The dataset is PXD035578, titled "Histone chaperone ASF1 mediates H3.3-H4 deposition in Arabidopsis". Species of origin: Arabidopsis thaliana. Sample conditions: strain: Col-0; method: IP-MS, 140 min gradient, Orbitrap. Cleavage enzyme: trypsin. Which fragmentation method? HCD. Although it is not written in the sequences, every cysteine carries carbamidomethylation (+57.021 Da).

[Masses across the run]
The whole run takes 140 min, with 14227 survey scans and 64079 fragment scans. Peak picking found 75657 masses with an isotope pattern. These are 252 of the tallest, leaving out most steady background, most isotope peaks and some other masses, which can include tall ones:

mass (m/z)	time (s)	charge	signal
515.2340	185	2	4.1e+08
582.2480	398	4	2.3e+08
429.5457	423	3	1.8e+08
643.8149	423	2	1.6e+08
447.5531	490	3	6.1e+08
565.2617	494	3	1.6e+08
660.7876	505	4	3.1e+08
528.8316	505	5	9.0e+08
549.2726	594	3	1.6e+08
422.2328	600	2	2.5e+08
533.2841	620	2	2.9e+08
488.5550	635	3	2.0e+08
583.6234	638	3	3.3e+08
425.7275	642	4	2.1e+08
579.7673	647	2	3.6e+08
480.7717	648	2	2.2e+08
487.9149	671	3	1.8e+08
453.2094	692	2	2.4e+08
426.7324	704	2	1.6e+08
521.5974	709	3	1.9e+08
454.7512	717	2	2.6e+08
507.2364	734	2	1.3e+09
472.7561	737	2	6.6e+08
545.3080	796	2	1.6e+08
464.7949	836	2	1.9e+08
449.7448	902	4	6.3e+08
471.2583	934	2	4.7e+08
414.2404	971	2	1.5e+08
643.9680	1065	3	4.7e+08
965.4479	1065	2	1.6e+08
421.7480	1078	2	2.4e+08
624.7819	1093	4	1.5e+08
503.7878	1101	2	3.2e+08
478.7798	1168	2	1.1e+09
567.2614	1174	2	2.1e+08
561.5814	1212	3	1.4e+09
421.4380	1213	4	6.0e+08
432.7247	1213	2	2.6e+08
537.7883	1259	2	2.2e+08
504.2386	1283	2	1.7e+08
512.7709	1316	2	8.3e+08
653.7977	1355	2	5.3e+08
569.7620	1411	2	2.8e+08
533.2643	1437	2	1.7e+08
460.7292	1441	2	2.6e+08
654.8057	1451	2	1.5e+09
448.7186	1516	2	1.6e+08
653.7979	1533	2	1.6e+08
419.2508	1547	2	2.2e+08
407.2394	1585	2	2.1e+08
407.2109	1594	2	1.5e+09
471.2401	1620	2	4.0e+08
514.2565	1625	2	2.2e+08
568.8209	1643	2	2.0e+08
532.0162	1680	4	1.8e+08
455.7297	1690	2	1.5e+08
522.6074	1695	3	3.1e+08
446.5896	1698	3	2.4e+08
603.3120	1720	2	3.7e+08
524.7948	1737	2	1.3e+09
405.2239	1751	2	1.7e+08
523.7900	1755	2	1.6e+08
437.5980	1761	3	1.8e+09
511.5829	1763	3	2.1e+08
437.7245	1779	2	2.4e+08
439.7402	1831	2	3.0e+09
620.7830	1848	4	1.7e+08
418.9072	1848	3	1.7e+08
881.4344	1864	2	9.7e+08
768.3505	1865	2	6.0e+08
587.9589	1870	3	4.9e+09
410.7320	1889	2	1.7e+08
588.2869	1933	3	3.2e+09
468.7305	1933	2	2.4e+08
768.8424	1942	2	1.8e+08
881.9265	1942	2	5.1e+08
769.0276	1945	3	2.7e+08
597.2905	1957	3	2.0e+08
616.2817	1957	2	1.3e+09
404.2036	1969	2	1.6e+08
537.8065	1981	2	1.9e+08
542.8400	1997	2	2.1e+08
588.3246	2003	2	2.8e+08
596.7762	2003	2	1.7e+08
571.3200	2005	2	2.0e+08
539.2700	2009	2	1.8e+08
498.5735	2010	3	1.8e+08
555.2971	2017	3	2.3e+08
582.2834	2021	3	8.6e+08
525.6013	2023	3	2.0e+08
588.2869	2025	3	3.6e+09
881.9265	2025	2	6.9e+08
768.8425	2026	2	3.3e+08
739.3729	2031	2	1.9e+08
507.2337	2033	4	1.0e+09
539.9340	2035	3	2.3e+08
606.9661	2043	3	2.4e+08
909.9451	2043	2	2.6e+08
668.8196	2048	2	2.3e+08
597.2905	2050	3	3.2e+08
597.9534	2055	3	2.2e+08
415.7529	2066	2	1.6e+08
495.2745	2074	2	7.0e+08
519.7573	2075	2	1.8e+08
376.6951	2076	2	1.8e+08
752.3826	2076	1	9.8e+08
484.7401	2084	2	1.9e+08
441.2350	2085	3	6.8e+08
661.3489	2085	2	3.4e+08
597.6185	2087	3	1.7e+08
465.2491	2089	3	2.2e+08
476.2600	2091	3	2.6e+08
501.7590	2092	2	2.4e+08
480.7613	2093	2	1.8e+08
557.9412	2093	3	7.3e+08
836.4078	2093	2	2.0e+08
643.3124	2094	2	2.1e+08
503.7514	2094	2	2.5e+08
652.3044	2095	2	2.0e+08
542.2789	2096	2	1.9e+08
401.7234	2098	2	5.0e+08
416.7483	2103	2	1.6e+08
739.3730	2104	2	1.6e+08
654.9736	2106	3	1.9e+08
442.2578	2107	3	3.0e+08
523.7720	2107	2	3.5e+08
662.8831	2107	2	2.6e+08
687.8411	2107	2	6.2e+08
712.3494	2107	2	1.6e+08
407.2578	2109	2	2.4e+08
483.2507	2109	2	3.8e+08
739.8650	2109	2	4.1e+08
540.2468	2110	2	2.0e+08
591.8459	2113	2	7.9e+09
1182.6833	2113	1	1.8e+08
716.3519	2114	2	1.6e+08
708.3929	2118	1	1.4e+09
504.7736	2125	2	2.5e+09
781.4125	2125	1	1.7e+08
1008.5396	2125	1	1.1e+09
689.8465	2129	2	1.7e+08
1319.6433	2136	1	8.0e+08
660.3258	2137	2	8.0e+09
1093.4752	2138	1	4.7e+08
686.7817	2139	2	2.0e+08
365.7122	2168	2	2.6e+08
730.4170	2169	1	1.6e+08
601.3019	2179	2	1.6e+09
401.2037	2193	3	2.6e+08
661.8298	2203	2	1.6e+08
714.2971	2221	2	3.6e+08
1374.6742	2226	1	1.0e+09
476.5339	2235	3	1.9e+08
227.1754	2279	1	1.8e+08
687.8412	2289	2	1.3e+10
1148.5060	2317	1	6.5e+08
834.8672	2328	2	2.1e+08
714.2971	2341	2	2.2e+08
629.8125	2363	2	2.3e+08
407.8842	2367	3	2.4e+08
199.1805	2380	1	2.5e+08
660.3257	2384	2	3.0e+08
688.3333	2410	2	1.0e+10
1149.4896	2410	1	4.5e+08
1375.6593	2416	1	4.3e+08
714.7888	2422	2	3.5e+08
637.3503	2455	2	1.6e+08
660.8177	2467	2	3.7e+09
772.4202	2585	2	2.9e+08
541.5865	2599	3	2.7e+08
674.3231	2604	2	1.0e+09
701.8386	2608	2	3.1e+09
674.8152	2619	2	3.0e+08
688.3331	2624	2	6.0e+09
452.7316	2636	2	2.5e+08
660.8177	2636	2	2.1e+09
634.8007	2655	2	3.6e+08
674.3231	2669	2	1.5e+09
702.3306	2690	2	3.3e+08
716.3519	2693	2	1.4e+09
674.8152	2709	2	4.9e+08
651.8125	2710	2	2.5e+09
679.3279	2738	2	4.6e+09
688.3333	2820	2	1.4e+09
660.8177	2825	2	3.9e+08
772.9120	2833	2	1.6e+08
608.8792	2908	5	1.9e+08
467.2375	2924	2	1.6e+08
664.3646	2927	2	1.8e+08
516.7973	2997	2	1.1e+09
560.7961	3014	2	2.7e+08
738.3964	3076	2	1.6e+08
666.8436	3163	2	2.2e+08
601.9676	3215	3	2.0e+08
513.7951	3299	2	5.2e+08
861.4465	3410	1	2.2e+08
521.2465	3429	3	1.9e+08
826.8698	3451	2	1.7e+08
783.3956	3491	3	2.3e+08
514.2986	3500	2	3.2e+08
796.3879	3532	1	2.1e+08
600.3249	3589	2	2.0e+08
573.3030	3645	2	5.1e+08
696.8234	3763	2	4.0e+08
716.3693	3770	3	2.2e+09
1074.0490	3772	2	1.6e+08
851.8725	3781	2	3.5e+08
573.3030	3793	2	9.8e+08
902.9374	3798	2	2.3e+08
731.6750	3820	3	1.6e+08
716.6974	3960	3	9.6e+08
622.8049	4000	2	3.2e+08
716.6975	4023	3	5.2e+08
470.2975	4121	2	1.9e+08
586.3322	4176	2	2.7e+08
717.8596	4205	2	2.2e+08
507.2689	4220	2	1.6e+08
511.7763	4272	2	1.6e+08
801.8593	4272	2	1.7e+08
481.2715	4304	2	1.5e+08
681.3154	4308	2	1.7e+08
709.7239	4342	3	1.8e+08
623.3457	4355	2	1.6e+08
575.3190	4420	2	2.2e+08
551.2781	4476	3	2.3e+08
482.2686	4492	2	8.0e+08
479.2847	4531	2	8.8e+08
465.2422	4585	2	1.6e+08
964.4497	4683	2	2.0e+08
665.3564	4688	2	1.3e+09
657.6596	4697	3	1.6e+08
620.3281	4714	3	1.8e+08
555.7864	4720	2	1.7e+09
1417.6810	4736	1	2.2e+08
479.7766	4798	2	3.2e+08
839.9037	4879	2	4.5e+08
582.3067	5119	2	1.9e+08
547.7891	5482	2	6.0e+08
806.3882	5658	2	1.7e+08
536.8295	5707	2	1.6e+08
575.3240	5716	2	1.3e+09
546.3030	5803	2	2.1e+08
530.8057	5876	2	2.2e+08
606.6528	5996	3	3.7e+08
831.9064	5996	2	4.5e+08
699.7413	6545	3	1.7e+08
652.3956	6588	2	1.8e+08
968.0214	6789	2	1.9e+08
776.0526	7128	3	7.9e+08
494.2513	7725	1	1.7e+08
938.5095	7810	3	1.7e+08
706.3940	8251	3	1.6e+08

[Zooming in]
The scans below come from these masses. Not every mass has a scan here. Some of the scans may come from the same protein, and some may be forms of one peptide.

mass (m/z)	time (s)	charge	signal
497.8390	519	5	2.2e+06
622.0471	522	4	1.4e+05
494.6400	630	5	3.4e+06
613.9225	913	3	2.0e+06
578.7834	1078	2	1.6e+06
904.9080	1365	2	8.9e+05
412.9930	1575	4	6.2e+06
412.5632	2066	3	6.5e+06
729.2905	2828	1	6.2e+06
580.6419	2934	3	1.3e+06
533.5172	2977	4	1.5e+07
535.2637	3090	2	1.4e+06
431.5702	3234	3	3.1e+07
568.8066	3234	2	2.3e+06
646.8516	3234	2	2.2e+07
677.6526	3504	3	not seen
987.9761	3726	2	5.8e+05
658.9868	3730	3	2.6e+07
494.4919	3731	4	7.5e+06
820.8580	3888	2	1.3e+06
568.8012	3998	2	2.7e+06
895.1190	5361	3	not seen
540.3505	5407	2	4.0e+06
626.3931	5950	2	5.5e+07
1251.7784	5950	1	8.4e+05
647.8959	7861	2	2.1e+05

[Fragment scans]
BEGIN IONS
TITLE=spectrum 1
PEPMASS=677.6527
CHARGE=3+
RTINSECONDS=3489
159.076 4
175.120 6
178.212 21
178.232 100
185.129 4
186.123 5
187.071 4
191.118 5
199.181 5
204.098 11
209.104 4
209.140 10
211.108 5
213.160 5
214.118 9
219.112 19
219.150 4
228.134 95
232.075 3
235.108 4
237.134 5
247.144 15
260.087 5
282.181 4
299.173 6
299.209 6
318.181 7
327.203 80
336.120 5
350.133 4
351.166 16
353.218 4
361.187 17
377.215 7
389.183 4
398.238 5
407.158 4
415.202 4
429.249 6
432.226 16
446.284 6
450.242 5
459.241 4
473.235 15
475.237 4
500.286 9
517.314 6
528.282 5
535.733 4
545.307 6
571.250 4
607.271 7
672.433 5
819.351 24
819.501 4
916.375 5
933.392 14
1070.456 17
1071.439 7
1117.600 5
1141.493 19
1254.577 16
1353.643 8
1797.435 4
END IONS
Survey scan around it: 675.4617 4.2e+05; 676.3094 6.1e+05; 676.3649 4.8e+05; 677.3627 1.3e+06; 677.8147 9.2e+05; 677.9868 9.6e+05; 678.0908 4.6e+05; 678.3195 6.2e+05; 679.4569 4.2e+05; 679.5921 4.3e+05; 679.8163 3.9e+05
Best candidate: ASGDYAIVIAHNPDS[Formyl]DTTR, 0.85; alternatively something unlisted, 0.15
Protein: Large ribosomal subunit protein uL2z (RPL8A, P46286)
Peak annotations: 175.120 is y1 +R, 377.215 is y3 +TT, 607.271 is y5 +S[Formyl]D, 819.351 is y7 +PD, 933.392 is y8 +N, 1070.456 is y9 +H, 535.733 is y9++, 1141.493 is y10 +A, 571.250 is y10++, 1254.577 is y11 +I, 1353.643 is y12 +V, 159.076 is b2 +AS, 916.375 is y8-NH3

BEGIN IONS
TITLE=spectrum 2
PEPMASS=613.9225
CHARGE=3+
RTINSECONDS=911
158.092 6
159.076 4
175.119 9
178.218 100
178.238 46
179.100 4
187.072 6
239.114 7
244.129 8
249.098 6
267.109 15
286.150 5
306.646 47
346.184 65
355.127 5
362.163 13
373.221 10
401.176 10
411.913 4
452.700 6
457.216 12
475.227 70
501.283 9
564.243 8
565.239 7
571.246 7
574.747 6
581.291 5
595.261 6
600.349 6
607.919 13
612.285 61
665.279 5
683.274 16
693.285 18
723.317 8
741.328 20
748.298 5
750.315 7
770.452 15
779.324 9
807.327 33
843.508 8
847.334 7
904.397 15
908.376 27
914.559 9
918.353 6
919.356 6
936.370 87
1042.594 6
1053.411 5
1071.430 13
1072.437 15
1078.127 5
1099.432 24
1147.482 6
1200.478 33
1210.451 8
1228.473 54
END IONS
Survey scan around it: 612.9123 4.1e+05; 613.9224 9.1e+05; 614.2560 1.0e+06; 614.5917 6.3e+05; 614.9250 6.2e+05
Best candidate: ERDYEGGEYEHEGGGR, 0.99
Protein: U1 small nuclear ribonucleoprotein 70 kDa (RNU1, Q42404)
Peak annotations: 175.119 is y1 +R, 346.184 is y4 +GGG, 475.227 is y5 +E, 612.285 is y6 +H, 306.646 is y6++, 741.328 is y7 +E, 904.397 is y8 +Y, 452.700 is y8++, 1147.482 is y11 +GGE, 286.150 is b2 +ER, 401.176 is b3 +D, 564.243 is b4 +Y, 693.285 is b5 +E, 807.327 is b7 +GG, 936.370 is b8 +E, 1099.432 is b9 +Y, 1228.473 is b10 +E, 683.274 is b11++ +H, 158.092 is y1-NH3, 457.216 is y5-H2O, 595.261 is y6-NH3, 723.317 is y7-H2O, 362.163 is y7-H2O++, 1072.437 is y10-H2O, 565.239 is y11-H2O++, 918.353 is b8-H2O, 908.376 is a8, 1200.478 is a10, 607.919 is precursor-H2O+++, 159.076 is int(EG-CO), 187.072 is int(EG), 239.114 is int(EH-CO), 249.098 is int(EH-H2O), 267.109 is int(EH), 919.356 is b8-H2O M+1

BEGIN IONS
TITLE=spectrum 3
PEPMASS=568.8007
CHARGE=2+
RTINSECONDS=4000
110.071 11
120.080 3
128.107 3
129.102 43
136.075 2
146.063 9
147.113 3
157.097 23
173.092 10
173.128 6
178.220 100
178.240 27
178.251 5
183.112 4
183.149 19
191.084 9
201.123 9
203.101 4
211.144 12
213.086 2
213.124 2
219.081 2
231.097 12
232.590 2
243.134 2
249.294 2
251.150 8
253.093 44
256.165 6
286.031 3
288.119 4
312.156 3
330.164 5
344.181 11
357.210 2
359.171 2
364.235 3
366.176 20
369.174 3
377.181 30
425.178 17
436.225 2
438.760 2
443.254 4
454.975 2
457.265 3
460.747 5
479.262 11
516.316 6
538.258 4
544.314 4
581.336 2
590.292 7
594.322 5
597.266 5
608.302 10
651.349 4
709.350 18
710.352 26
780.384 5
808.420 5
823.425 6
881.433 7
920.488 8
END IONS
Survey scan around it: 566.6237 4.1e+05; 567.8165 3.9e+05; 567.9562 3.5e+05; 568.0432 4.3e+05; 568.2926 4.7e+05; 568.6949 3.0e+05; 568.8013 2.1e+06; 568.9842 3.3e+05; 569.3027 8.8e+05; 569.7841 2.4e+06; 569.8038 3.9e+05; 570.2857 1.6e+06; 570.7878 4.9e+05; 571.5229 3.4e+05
Best candidate: GVVTEIIHDPG, 0.99
Protein: Large ribosomal subunit protein uL2z (RPL8A, P46286) (or a close relative)
Peak annotations: 173.092 is y2 +PG, 288.119 is y3 +D, 425.178 is y4 +H, 538.258 is y5 +I, 651.349 is y6 +I, 780.384 is y7 +E, 881.433 is y8 +T, 157.097 is b2 +GV, 256.165 is b3 +V, 357.210 is b4 +T, 581.336 is b6-H2O, 129.102 is a2, 312.156 is int(VTE-H2O), 330.164 is int(VTE), 344.181 is int(TEI), 364.235 is int(IIH), 366.176 is int(IHD), 457.265 is int(TEII), 479.262 is int(IIHD), 110.071 is imm. H

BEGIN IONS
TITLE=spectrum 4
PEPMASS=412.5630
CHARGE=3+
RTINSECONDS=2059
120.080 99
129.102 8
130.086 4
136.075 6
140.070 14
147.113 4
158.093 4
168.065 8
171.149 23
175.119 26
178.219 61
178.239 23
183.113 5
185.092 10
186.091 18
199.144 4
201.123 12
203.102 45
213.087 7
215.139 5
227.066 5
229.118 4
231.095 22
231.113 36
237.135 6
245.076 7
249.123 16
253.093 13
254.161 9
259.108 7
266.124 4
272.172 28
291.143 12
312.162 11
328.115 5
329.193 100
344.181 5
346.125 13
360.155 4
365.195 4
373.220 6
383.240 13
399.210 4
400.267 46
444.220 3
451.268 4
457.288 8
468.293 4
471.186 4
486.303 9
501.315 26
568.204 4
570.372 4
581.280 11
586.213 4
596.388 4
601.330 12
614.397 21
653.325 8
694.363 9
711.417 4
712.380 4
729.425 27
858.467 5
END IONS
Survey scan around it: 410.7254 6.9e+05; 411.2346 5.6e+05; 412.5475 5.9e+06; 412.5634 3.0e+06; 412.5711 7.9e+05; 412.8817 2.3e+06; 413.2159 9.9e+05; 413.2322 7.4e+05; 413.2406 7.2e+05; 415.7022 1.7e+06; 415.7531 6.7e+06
Best candidate: VVTEIIHDPGR, 0.99
Protein: Large ribosomal subunit protein uL2z (RPL8A, P46286) (or a close relative)
Peak annotations: 175.119 is y1 +R, 329.193 is y3 +PG, 444.220 is y4 +D, 581.280 is y5 +H, 291.143 is y5++, 694.363 is y6 +I, 199.144 is b2 +VV, 158.093 is y1-NH3, 171.149 is a2, 344.181 is int(TEI)

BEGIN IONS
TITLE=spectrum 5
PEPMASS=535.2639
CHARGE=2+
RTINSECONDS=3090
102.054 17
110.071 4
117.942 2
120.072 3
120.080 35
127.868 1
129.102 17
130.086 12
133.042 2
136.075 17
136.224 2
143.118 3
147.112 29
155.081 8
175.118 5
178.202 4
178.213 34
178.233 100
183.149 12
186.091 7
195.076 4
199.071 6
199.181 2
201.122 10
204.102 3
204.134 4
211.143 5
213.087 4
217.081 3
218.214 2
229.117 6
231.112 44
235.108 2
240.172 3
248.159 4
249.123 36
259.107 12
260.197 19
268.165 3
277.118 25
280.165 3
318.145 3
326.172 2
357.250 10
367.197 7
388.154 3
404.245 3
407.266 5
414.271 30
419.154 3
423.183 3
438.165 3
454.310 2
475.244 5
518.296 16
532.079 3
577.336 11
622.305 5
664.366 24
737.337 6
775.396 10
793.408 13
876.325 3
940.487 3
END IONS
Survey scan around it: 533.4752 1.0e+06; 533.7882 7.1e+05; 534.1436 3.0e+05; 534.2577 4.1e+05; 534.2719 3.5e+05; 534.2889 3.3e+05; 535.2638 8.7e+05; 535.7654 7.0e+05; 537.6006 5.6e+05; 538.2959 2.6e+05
Best candidate: EFESYGPIK, 0.99
Protein: U1 small nuclear ribonucleoprotein 70 kDa (RNU1, Q42404)
Peak annotations: 147.112 is y1 +K, 260.197 is y2 +I, 357.250 is y3 +P, 414.271 is y4 +G, 577.336 is y5 +Y, 664.366 is y6 +S, 793.408 is y7 +E, 277.118 is b2 +EF, 129.102 is y1-H2O, 130.086 is y1-NH3, 775.396 is y7-H2O, 259.107 is b2-H2O, 388.154 is b3-H2O, 102.054 is a1, 249.123 is a2, 155.081 is int(GP), 183.149 is int(PI-CO), 199.071 is int(ES-H2O), 211.143 is int(PI), 217.081 is int(ES), 268.165 is int(GPI), 318.145 is int(YGP), 120.080 is imm. F, 136.075 is imm. Y

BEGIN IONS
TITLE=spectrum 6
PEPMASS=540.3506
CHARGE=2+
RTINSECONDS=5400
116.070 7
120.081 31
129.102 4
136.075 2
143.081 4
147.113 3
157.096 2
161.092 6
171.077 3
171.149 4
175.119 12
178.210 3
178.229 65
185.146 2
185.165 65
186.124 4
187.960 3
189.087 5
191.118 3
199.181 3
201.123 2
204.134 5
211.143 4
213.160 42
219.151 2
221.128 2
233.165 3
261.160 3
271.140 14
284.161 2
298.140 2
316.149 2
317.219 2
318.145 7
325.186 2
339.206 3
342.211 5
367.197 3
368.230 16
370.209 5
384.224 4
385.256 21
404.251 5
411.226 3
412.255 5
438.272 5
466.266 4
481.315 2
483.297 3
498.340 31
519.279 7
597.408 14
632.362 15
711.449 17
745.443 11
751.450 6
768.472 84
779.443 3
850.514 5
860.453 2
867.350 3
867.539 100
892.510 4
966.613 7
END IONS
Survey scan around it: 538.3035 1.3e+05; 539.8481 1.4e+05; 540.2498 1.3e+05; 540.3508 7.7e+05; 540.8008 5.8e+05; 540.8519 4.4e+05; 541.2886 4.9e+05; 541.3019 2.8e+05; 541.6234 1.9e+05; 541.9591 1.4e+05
Best candidate: LVVGNVLPLR, 0.99
Protein: Large ribosomal subunit protein uL2z (RPL8A, P46286) (or a close relative)
Peak annotations: 175.119 is y1 +R, 385.256 is y3 +PL, 498.340 is y4 +L, 597.408 is y5 +V, 711.449 is y6 +N, 768.472 is y7 +G, 867.539 is y8 +V, 966.613 is y9 +V, 213.160 is b2 +LV, 483.297 is b5 +VGN, 368.230 is y3-NH3, 481.315 is y4-NH3, 751.450 is y7-NH3, 850.514 is y8-NH3, 466.266 is b5-NH3, 185.165 is a2, 129.102 is int(VG-CO), 157.096 is int(VG), 211.143 is int(LP), 271.140 is int(VGN), 370.209 is int(VVGN), 384.224 is int(GNVL)

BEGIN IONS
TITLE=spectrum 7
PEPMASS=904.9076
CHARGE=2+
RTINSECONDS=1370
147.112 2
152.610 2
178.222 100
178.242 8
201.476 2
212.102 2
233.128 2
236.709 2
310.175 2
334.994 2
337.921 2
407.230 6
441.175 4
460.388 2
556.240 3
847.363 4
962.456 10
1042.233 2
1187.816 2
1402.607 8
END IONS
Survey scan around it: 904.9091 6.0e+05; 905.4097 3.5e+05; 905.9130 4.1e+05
Best candidate: KYDPNNDPNATGDPYK, 0.90
Protein: U1 small nuclear ribonucleoprotein 70 kDa (RNU1, Q42404)
Peak annotations: 147.112 is y1 +K, 310.175 is y2 +Y, 407.230 is y3 +P, 962.456 is y9, 847.363 is b7, 1402.607 is b13, 556.240 is b10-H2O++, 441.175 is int(DPNN)

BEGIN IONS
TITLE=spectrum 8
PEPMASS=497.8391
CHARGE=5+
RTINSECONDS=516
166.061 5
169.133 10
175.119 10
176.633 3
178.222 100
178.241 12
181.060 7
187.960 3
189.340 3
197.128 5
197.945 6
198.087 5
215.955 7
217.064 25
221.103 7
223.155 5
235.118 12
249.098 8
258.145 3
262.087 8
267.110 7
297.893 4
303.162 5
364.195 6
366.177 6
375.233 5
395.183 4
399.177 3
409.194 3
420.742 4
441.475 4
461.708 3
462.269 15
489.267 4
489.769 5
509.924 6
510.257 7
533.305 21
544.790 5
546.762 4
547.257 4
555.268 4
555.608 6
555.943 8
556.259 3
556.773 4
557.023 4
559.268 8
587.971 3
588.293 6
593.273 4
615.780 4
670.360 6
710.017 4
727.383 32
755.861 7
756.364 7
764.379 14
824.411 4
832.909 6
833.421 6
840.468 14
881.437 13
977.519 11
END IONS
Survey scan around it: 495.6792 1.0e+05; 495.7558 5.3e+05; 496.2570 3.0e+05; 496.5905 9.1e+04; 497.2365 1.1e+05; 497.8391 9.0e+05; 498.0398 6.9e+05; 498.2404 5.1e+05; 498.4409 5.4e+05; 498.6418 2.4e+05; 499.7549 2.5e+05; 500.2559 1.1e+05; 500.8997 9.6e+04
Best candidate: M[Oxidation]NPVEHPHGGGNHQHIGHASTVR, 0.99
Protein: Large ribosomal subunit protein uL2z (RPL8A, P46286) (or a close relative)
Peak annotations: 175.119 is y1 +R, 375.233 is y3 +TV, 462.269 is y4 +S, 533.305 is y5 +A, 670.360 is y6 +H, 727.383 is y7 +G, 364.195 is y7++, 840.468 is y8 +I, 420.742 is y8++, 977.519 is y9 +H, 489.267 is y9++, 764.379 is y15++, 509.924 is y15+++, 832.909 is y16++ +H, 555.608 is y16+++, 881.437 is y17++ +P, 262.087 is b2 +M[Oxidation]N, 544.790 is y10-NH3++, 755.861 is y15-NH3++, 198.087 is b2-CH4SO, 366.177 is int(VEH), 489.769 is y9++ M+1, 510.257 is y15+++ M+1, 555.943 is y16+++ M+1, 756.364 is y15-NH3++ M+1

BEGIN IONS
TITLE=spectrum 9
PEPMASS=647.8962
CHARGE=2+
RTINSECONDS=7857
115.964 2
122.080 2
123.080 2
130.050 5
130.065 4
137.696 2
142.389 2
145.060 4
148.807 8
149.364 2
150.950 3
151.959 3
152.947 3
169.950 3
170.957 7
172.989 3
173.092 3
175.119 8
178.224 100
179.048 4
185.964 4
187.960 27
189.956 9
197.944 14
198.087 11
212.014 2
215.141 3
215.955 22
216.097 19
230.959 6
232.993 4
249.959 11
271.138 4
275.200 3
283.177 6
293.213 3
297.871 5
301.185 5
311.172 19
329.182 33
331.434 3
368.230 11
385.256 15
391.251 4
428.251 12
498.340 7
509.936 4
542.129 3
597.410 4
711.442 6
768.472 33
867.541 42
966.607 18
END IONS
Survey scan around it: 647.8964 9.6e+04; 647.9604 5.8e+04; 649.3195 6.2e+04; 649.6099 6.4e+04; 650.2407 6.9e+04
Compared with scan 6, this peptide measures about 215.09 Da heavier. The peaks in common include scan 6's y1, y3, y4, y5, y7, y8 and y9. Shifted by that mass: scan 6's b2 to 428.251 (b4 here).
Best candidate: [Carbamyl]-ATLVVGNVLPLR, 0.85; alternatively something unlisted, 0.15
Protein: Large ribosomal subunit protein uL2z (RPL8A, P46286) (or a close relative)
Peak annotations: 175.119 is y1 +R, 385.256 is y3 +PL, 498.340 is y4 +L, 597.410 is y5 +V, 768.472 is y7 +GN, 867.541 is y8 +V, 966.607 is y9 +V, 216.097 is b2 +[Carbamyl]-AT, 329.182 is b3 +L, 428.251 is b4 +V, 368.230 is y3-NH3, 198.087 is b2-H2O, 311.172 is b3-H2O, 301.185 is a3, 215.141 is int(TL), 271.138 is int(VGN)

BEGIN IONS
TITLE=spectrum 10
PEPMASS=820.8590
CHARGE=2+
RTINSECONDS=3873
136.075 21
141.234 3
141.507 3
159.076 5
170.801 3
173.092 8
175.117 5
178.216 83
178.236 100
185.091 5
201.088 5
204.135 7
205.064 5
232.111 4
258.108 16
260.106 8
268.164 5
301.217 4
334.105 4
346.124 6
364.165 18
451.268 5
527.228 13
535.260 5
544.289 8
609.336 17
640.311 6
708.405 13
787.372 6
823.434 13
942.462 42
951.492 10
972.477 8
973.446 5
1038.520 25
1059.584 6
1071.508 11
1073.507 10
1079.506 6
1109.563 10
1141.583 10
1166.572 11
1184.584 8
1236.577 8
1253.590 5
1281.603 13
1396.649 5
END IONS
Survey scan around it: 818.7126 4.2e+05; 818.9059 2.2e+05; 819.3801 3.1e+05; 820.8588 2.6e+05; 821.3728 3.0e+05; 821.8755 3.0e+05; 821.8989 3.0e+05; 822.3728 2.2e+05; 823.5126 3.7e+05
Best candidate: AEGM[Oxidation]YTGQFLYCGK, 0.99
Protein: Large ribosomal subunit protein uL2z (RPL8A, P46286) (or a close relative)
Peak annotations: 204.135 is y2 +GK, 364.165 is y3 +C, 527.228 is y4 +Y, 640.311 is y5 +L, 787.372 is y6 +F, 972.477 is y8 +GQ, 1073.507 is y9 +T, 1236.577 is y10 +Y, 201.088 is b2 +AE, 258.108 is b3 +G, 173.092 is a2, 334.105 is int(EGM[Oxidation]), 136.075 is imm. Y

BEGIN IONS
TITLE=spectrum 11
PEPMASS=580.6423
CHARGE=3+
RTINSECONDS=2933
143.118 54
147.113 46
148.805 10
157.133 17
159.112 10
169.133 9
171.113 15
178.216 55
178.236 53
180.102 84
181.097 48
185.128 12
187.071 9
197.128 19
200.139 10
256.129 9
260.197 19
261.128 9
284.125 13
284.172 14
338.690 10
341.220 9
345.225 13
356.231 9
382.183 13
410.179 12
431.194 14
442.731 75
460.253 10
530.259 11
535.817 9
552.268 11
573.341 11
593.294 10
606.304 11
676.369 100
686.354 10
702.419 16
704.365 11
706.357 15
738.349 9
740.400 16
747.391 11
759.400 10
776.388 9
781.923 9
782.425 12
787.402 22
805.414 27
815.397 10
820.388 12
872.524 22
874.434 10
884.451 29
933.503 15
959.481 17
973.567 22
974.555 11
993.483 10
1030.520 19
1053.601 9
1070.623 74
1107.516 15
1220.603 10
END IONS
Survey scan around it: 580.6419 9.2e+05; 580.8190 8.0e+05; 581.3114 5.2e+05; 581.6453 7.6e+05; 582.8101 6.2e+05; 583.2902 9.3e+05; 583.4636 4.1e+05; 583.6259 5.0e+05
Best candidate: LM[Oxidation]GQSHPTGLTNNLLK, 0.90
Protein: U1 small nuclear ribonucleoprotein 70 kDa (RNU1, Q42404)
Peak annotations: 147.113 is y1 +K, 260.197 is y2 +L, 702.419 is y6, 872.524 is y8 +GL, 973.567 is y9 +T, 1070.623 is y10 +P, 535.817 is y10++, 740.400 is y14++, 261.128 is b2 +LM[Oxidation], 1053.601 is y10-NH3, 805.414 is y15-NH3++, 197.128 is b2-CH4SO, 606.304 is b6-CH4SO, 256.129 is int(PTG), 341.220 is int(NLL), 410.179 is int(GQSH)

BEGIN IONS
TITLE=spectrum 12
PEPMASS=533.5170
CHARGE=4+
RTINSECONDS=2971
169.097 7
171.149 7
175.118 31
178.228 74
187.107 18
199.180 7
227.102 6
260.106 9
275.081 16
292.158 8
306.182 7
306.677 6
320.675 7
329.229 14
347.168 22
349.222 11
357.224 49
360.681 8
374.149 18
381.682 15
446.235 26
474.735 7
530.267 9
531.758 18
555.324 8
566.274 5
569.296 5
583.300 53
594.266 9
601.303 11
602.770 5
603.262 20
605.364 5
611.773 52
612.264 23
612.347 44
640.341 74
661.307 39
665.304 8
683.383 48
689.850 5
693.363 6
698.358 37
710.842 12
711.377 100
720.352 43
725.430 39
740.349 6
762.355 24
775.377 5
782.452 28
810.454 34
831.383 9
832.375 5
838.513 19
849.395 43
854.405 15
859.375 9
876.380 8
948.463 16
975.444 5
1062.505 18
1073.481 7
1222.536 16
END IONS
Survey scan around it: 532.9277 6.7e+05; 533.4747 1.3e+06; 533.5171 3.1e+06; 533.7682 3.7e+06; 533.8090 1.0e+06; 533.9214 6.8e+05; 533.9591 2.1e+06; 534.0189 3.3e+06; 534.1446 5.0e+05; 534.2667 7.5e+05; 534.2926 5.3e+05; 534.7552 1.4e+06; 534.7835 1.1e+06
Best candidate: RSIPEGAVVCNVEHHVGDR, 0.99
Protein: Large ribosomal subunit protein uL2z (RPL8A, P46286)
Peak annotations: 175.118 is y1 +R, 347.168 is y3 +GD, 446.235 is y4 +V, 583.300 is y5 +H, 720.352 is y6 +H, 360.681 is y6++, 849.395 is y7 +E, 948.463 is y8 +V, 474.735 is y8++, 1062.505 is y9 +N, 531.758 is y9++, 1222.536 is y10 +C, 611.773 is y10++, 661.307 is y11++ +V, 710.842 is y12++ +V, 357.224 is b3 +RSI, 640.341 is b6 +PEG, 320.675 is b6++, 711.377 is b7 +A, 810.454 is b8 +V, 566.274 is y5-NH3, 831.383 is y7-H2O, 832.375 is y7-NH3, 602.770 is y10-H2O++, 603.262 is y10-NH3++, 693.363 is b7-H2O, 329.229 is a3, 612.347 is a6, 683.383 is a7, 782.452 is a8, 227.102 is int(PE), 260.106 is int(VC), 275.081 is int(CN), 374.149 is int(VCN)

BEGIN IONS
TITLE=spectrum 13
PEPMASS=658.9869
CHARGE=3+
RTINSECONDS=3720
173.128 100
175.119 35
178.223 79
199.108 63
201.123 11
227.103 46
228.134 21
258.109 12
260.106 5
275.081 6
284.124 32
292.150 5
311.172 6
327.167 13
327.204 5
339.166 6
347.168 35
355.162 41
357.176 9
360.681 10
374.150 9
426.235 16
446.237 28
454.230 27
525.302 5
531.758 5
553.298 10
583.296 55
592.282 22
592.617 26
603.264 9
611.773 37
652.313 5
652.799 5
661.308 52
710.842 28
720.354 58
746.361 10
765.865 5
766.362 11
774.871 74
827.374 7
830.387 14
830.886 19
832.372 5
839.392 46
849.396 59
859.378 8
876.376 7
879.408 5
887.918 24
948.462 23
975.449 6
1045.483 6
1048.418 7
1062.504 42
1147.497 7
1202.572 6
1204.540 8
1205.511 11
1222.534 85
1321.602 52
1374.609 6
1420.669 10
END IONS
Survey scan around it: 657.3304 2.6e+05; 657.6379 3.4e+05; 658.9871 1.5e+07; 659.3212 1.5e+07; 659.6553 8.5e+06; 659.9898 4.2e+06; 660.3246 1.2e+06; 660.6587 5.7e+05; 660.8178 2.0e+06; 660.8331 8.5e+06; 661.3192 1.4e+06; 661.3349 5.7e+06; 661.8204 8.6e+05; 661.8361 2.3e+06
Relative to scan 12, the neutral mass is about 156.10 Da lighter. The peaks in common include that scan's y7, y8, y9, y9++, y10, y10++, y11++ and y12++. Moved by the same mass: that scan's b3 to 201.123 (b2 here).
Best candidate: SIPEGAVVCNVEHHVGDR, 0.99
Protein: Large ribosomal subunit protein uL2z (RPL8A, P46286)
Peak annotations: 175.119 is y1 +R, 347.168 is y3 +GD, 446.237 is y4 +V, 583.296 is y5 +H, 292.150 is y5++, 720.354 is y6 +H, 360.681 is y6++, 849.396 is y7 +E, 948.462 is y8 +V, 1062.504 is y9 +N, 531.758 is y9++, 1222.534 is y10 +C, 611.773 is y10++, 1321.602 is y11 +V, 661.308 is y11++, 1420.669 is y12 +V, 710.842 is y12++, 746.361 is y13++ +A, 774.871 is y14++ +G, 839.392 is y15++ +E, 887.918 is y16++ +P, 592.282 is y16+++, 201.123 is b2 +SI, 832.372 is y7-NH3, 1045.483 is y9-NH3, 1205.511 is y10-NH3, 603.264 is y10-NH3++, 652.799 is y11-NH3++, 765.865 is y14-H2O++, 766.362 is y14-NH3++, 830.387 is y15-H2O++, 830.886 is y15-NH3++, 879.408 is y16-NH3++, 173.128 is a2, 199.108 is int(PE-CO), 227.103 is int(PE), 228.134 is int(GAV), 258.109 is int(EGA), 260.106 is int(VC), 275.081 is int(CN), 284.124 is int(PEG), 327.204 is int(GAVV), 355.162 is int(PEGA), 357.176 is int(EGAV), 374.150 is int(VCN), 454.230 is int(PEGAV), 553.298 is int(PEGAVV), 592.617 is y16+++ M+1

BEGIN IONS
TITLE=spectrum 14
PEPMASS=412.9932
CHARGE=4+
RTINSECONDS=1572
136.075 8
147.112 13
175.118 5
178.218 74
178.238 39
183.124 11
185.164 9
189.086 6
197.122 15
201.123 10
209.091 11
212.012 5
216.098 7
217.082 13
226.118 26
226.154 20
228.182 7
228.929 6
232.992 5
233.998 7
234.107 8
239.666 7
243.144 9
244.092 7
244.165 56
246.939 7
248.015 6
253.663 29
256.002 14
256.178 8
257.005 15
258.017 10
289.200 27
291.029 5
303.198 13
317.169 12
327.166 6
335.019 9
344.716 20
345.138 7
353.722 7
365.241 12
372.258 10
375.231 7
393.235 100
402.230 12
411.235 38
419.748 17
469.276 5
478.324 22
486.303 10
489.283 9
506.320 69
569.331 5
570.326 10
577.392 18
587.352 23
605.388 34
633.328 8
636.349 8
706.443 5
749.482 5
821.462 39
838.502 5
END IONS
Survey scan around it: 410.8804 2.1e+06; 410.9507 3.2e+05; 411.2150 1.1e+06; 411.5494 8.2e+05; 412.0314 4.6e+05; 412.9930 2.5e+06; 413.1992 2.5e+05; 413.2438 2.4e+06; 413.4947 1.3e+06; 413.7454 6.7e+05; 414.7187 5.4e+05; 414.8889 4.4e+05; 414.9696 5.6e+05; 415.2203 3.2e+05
Best candidate: RVHLVTDQLTNKPK, 0.99
Protein: U1 small nuclear ribonucleoprotein 70 kDa (RNU1, Q42404)
Peak annotations: 147.112 is y1 +K, 244.165 is y2 +P, 372.258 is y3 +K, 486.303 is y4 +N, 587.352 is y5 +T, 256.178 is b2 +RV, 393.235 is b3 +H, 197.122 is b3++, 506.320 is b4 +L, 253.663 is b4++, 605.388 is b5 +V, 303.198 is b5++, 706.443 is b6 +T, 353.722 is b6++, 821.462 is b7 +D, 411.235 is b7++, 226.154 is y2-H2O, 570.326 is y5-NH3, 375.231 is b3-H2O, 344.716 is b6-H2O++, 402.230 is b7-H2O++, 228.182 is a2, 365.241 is a3, 478.324 is a4, 577.392 is a5, 189.086 is int(TD-CO), 201.123 is int(VT), 216.098 is int(TN), 217.082 is int(TD), 243.144 is int(NK), 244.092 is int(DQ), 345.138 is int(TDQ)

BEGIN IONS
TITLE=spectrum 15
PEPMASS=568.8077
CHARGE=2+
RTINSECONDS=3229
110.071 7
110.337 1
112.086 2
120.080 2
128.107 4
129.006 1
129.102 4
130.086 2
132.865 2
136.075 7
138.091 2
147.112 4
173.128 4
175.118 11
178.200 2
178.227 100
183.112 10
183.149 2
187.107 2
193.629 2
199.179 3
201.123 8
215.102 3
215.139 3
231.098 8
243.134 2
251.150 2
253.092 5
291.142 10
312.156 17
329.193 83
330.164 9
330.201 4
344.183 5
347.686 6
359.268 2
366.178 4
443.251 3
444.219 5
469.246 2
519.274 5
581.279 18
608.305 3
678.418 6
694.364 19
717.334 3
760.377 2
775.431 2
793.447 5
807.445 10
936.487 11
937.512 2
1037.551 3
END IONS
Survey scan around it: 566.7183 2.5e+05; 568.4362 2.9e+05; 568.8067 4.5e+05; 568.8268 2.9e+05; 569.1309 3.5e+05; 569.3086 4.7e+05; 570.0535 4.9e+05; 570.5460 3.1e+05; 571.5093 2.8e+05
Compared with scan 4, the neutral mass is about 99.07 Da lighter. Recurring here: that scan's y1, y3, y4, y5, y5++ and y6.
Best candidate: VTEIIHDPGR, 0.99
Protein: Large ribosomal subunit protein uL2z (RPL8A, P46286) (or a close relative)
Peak annotations: 175.118 is y1 +R, 329.193 is y3 +PG, 444.219 is y4 +D, 581.279 is y5 +H, 291.142 is y5++, 694.364 is y6 +I, 347.686 is y6++, 807.445 is y7 +I, 936.487 is y8 +E, 519.274 is y9++ +T, 201.123 is b2 +VT, 330.164 is b3 +E, 443.251 is b4 +I, 183.112 is b2-H2O, 312.156 is b3-H2O, 173.128 is a2, 215.139 is int(EI-CO), 231.098 is int(TE), 243.134 is int(EI), 251.150 is int(IH), 253.092 is int(HD), 344.183 is int(TEI), 366.178 is int(IHD), 110.071 is imm. H, 112.086 is imm. R-NH3

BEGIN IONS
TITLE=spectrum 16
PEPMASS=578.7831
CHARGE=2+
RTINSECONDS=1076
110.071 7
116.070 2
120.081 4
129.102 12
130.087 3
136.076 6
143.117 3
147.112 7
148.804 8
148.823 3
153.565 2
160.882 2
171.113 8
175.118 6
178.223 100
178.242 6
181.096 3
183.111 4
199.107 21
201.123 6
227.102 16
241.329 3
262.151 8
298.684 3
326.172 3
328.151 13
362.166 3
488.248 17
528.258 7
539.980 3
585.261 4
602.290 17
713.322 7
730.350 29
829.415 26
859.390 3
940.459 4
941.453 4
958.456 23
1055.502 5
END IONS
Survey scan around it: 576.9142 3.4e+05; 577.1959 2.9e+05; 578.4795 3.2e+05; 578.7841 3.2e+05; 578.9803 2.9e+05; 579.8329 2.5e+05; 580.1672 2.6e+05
Best candidate: TPEVQNPESR, 0.99
Protein: hypothetical protein (At5g11760, A0A654G0B1)
Peak annotations: 175.118 is y1 +R, 262.151 is y2 +S, 488.248 is y4 +PE, 602.290 is y5 +N, 730.350 is y6 +Q, 829.415 is y7 +V, 958.456 is y8 +E, 1055.502 is y9 +P, 528.258 is y9++, 199.107 is b2 +TP, 328.151 is b3 +E, 585.261 is y5-NH3, 713.322 is y6-NH3, 940.459 is y8-H2O, 181.096 is b2-H2O, 171.113 is a2, 227.102 is int(PE), 326.172 is int(PEV)

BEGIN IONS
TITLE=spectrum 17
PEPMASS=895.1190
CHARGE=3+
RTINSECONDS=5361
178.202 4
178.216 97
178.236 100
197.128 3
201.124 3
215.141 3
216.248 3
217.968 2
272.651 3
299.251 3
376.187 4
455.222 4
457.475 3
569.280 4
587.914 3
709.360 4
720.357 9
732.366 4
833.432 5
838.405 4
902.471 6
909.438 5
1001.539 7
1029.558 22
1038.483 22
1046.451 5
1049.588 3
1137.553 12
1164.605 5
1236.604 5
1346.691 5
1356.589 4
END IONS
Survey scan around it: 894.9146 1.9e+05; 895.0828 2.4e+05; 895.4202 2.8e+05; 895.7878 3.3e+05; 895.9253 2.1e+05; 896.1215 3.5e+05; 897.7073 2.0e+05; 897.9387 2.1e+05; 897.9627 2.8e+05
Best candidate: HNVLASSEAEVVTSTEPVIGDGSSGIK, 0.90
Protein: DNA topoisomerase (At4g31210, F4JRX3)
Peak annotations: 720.357 is y8, 833.432 is y9 +I, 1029.558 is y11 +PV, 1346.691 is y14 +STE, 709.360 is b7, 838.405 is b8 +E, 909.438 is b9 +A, 455.222 is b9++, 1038.483 is b10 +E, 1137.553 is b11 +V, 569.280 is b11++, 1236.604 is b12 +V

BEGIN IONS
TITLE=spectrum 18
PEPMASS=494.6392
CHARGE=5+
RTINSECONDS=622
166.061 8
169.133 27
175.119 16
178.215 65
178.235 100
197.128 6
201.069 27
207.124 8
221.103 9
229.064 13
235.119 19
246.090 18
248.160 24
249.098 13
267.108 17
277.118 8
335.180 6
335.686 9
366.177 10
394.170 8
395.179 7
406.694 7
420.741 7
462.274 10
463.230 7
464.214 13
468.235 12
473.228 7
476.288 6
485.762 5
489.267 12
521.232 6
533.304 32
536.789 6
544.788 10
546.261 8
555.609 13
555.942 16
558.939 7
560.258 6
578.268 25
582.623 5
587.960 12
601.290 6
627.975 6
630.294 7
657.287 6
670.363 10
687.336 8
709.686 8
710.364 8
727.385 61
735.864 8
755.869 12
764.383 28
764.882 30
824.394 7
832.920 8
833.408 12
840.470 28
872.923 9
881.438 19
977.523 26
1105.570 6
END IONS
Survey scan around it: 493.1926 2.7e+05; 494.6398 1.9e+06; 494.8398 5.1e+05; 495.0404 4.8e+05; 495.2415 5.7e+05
Compared with scan 8, the neutral mass is about 16.00 Da lighter. Recurring here: that scan's y8, y8++, y9, y9++, y15++, y16++, y16+++ and y17++. Moved by the same mass: that scan's b2 to 246.090.
Best candidate: MNPVEHPHGGGNHQHIGHASTVR, 0.99
Protein: Large ribosomal subunit protein uL2z (RPL8A, P46286) (or a close relative)
Peak annotations: 175.119 is y1 +R, 462.274 is y4 +STV, 533.304 is y5 +A, 670.363 is y6 +H, 335.686 is y6++, 727.385 is y7 +G, 840.470 is y8 +I, 420.741 is y8++, 977.523 is y9 +H, 489.267 is y9++, 735.864 is y14++, 764.383 is y15++ +G, 832.920 is y16++ +H, 555.609 is y16+++, 881.438 is y17++ +P, 587.960 is y17+++, 709.686 is y20+++ +VEH, 246.090 is b2 +MN, 710.364 is y7-NH3, 544.788 is y10-NH3++, 755.869 is y15-NH3++, 824.394 is y16-NH3++, 872.923 is y17-NH3++, 229.064 is b2-NH3, 169.133 is int(PV-CO), 197.128 is int(PV), 207.124 is int(HP-CO), 235.119 is int(HP), 249.098 is int(EH-H2O), 267.108 is int(EH), 366.177 is int(VEH), 463.230 is int(PVEH), 555.942 is y16+++ M+1, 764.882 is y15++ M+1

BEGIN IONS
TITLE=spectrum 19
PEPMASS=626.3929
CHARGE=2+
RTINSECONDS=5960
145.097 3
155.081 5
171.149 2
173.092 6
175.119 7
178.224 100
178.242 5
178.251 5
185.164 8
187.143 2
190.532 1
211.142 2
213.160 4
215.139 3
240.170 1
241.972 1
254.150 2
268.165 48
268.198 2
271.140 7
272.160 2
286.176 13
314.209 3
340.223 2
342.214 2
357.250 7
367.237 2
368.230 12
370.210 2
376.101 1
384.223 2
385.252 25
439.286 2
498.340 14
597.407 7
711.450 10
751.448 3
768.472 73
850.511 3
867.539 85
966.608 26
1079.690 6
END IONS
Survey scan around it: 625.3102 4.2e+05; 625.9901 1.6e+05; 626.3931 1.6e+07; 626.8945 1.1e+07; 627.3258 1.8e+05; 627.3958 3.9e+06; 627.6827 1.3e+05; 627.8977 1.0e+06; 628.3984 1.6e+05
Against scan 9, the neutral mass is about 43.01 Da lighter. Shared peaks include that scan's y1, y4, y5, y7 and y9. Shifted by that mass: scan 9's b2 to 173.092, b3 to 286.176.
Best candidate: ATLVVGNVLPLR, 0.99
Protein: Large ribosomal subunit protein uL2z (RPL8A, P46286) (or a close relative)
Peak annotations: 175.119 is y1 +R, 498.340 is y4 +LPL, 597.407 is y5 +V, 711.450 is y6 +N, 768.472 is y7 +G, 966.608 is y9 +VV, 1079.690 is y10 +L, 173.092 is b2 +AT, 286.176 is b3 +L, 368.230 is y3-NH3, 751.448 is y7-NH3, 155.081 is b2-H2O, 268.165 is b3-H2O, 367.237 is b4-H2O, 145.097 is a2, 185.164 is int(LV-CO), 187.143 is int(TL-CO), 211.142 is int(LP), 213.160 is int(LV), 215.139 is int(TL), 271.140 is int(VGN), 314.209 is int(TLV), 370.210 is int(VVGN), 384.223 is int(GNVL)

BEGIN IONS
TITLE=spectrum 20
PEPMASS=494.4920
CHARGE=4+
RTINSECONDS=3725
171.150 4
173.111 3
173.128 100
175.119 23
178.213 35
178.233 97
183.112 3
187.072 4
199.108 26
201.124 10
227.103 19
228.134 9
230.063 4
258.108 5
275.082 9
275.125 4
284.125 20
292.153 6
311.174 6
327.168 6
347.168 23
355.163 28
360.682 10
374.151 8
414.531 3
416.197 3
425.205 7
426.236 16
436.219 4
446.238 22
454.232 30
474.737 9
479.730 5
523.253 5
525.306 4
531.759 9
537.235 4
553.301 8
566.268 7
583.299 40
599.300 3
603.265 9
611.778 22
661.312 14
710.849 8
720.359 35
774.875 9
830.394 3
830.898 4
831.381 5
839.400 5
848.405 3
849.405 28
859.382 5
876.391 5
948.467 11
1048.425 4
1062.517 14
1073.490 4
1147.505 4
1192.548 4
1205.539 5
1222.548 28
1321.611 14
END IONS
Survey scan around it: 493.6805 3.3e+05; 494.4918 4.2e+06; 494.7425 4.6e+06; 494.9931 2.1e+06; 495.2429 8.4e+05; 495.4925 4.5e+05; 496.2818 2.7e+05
Same neutral mass as scan 13, in a different charge state and at about the same time. The peaks in common include scan 13's y9++, y10, y10++, y11, y11++, y12++, y14++ and y15++.
Best candidate: SIPEGAVVCNVEHHVGDR, 0.99
Protein: Large ribosomal subunit protein uL2z (RPL8A, P46286)
Peak annotations: 175.119 is y1 +R, 347.168 is y3 +GD, 446.238 is y4 +V, 583.299 is y5 +H, 292.153 is y5++, 720.359 is y6 +H, 360.682 is y6++, 849.405 is y7 +E, 425.205 is y7++, 948.467 is y8 +V, 474.737 is y8++, 1062.517 is y9 +N, 531.759 is y9++, 1222.548 is y10 +C, 611.778 is y10++, 1321.611 is y11 +V, 661.312 is y11++, 710.849 is y12++ +V, 774.875 is y14++ +GA, 839.400 is y15++ +E, 201.124 is b2 +SI, 566.268 is y5-NH3, 831.381 is y7-H2O, 416.197 is y7-H2O++, 523.253 is y9-NH3++, 603.265 is y10-NH3++, 830.394 is y15-H2O++, 183.112 is b2-H2O, 173.128 is a2, 187.072 is int(EG), 199.108 is int(PE-CO), 227.103 is int(PE), 228.134 is int(GAV), 258.108 is int(EGA), 275.082 is int(CN), 275.125 is int(HH), 284.125 is int(PEG), 355.163 is int(PEGA), 374.151 is int(VCN), 454.232 is int(PEGAV), 553.301 is int(PEGAVV), 830.898 is y15-H2O++ M+1

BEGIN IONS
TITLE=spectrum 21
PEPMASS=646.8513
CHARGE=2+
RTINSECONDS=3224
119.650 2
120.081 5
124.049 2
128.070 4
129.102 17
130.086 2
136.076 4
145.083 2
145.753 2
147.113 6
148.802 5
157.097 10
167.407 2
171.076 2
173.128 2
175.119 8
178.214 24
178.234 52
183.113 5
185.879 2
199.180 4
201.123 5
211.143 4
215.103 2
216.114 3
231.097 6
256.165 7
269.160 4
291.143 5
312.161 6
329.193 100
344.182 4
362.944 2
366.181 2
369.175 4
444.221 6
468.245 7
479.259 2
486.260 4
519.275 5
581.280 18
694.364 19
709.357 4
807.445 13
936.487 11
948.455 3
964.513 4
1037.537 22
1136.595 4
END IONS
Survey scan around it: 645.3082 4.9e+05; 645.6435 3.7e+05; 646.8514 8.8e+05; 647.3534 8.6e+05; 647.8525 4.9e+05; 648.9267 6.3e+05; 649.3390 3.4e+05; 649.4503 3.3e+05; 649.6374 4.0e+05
Against scan 4, this peptide measures about 57.02 Da heavier. Recurring here: scan 4's y1, y3, y4, y5 and y6. Moved by the same mass: that scan's b2 to 256.165 (b3 here).
Best candidate: GVVTEIIHDPGR, 0.99
Protein: Large ribosomal subunit protein uL2z (RPL8A, P46286) (or a close relative)
Peak annotations: 175.119 is y1 +R, 329.193 is y3 +PG, 444.221 is y4 +D, 581.280 is y5 +H, 694.364 is y6 +I, 807.445 is y7 +I, 936.487 is y8 +E, 1037.537 is y9 +T, 519.275 is y9++, 1136.595 is y10 +V, 157.097 is b2 +GV, 256.165 is b3 +V, 486.260 is b5 +TE, 964.513 is b9, 312.161 is y3-NH3, 468.245 is b5-H2O, 129.102 is a2, 173.128 is int(VT-CO), 183.113 is int(VT-H2O), 201.123 is int(VT), 231.097 is int(TE), 344.182 is int(TEI), 479.259 is int(IIHD)

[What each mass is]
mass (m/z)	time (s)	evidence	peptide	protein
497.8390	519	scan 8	M[Oxidation]NPVEHPHGGGNHQHIGHASTVR	RPL8A (or a close relative)
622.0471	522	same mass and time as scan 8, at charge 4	M[Oxidation]NPVEHPHGGGNHQHIGHASTVR	RPL8A (or a close relative)
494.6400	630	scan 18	MNPVEHPHGGGNHQHIGHASTVR	RPL8A (or a close relative)
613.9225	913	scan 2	ERDYEGGEYEHEGGGR	RNU1
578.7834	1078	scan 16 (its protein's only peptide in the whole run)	TPEVQNPESR	hypothetical protein (A0A654G0B1) (rests on one peptide)
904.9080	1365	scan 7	KYDPNNDPNATGDPYK	RNU1
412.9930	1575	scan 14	RVHLVTDQLTNKPK	RNU1
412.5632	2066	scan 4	VVTEIIHDPGR	RPL8A (or a close relative)
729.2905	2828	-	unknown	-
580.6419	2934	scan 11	LM[Oxidation]GQSHPTGLTNNLLK	RNU1
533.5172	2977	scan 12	RSIPEGAVVCNVEHHVGDR	RPL8A
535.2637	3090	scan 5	EFESYGPIK	RNU1
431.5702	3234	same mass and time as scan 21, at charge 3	GVVTEIIHDPGR	RPL8A (or a close relative)
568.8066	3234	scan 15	VTEIIHDPGR	RPL8A (or a close relative)
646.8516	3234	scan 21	GVVTEIIHDPGR	RPL8A (or a close relative)
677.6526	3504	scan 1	ASGDYAIVIAHNPDS[Formyl]DTTR	RPL8A
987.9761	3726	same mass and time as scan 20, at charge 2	SIPEGAVVCNVEHHVGDR	RPL8A
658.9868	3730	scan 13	SIPEGAVVCNVEHHVGDR	RPL8A
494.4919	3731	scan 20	SIPEGAVVCNVEHHVGDR	RPL8A
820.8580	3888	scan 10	AEGM[Oxidation]YTGQFLYCGK	RPL8A (or a close relative)
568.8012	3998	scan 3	GVVTEIIHDPG	RPL8A (or a close relative)
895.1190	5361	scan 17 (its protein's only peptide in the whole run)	HNVLASSEAEVVTSTEPVIGDGSSGIK	DNA topoisomerase (F4JRX3) (rests on one peptide)
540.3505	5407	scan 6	LVVGNVLPLR	RPL8A (or a close relative)
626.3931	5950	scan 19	ATLVVGNVLPLR	RPL8A (or a close relative)
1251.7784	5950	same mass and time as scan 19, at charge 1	ATLVVGNVLPLR	RPL8A (or a close relative)
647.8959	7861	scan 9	[Carbamyl]-ATLVVGNVLPLR	RPL8A (or a close relative)

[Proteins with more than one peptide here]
- Scans 1, 3, 4, 6, 8, 9, 10, 12, 13, 15, 18, 19, 20 and 21: 11 peptides of Large ribosomal subunit protein uL2z (RPL8A, P46286). These scans cover residues 43-54, 79-92, 94-123, 129-147 and 204-226 of its 258 residues. 8 of the peptides could also come from a close relative.
- Scans 2, 5, 7, 11 and 14: 5 peptides of U1 small nuclear ribonucleoprotein 70 kDa (RNU1, Q42404). These scans cover residues 33-48, 123-138, 157-179 and 352-367 of its 427 residues.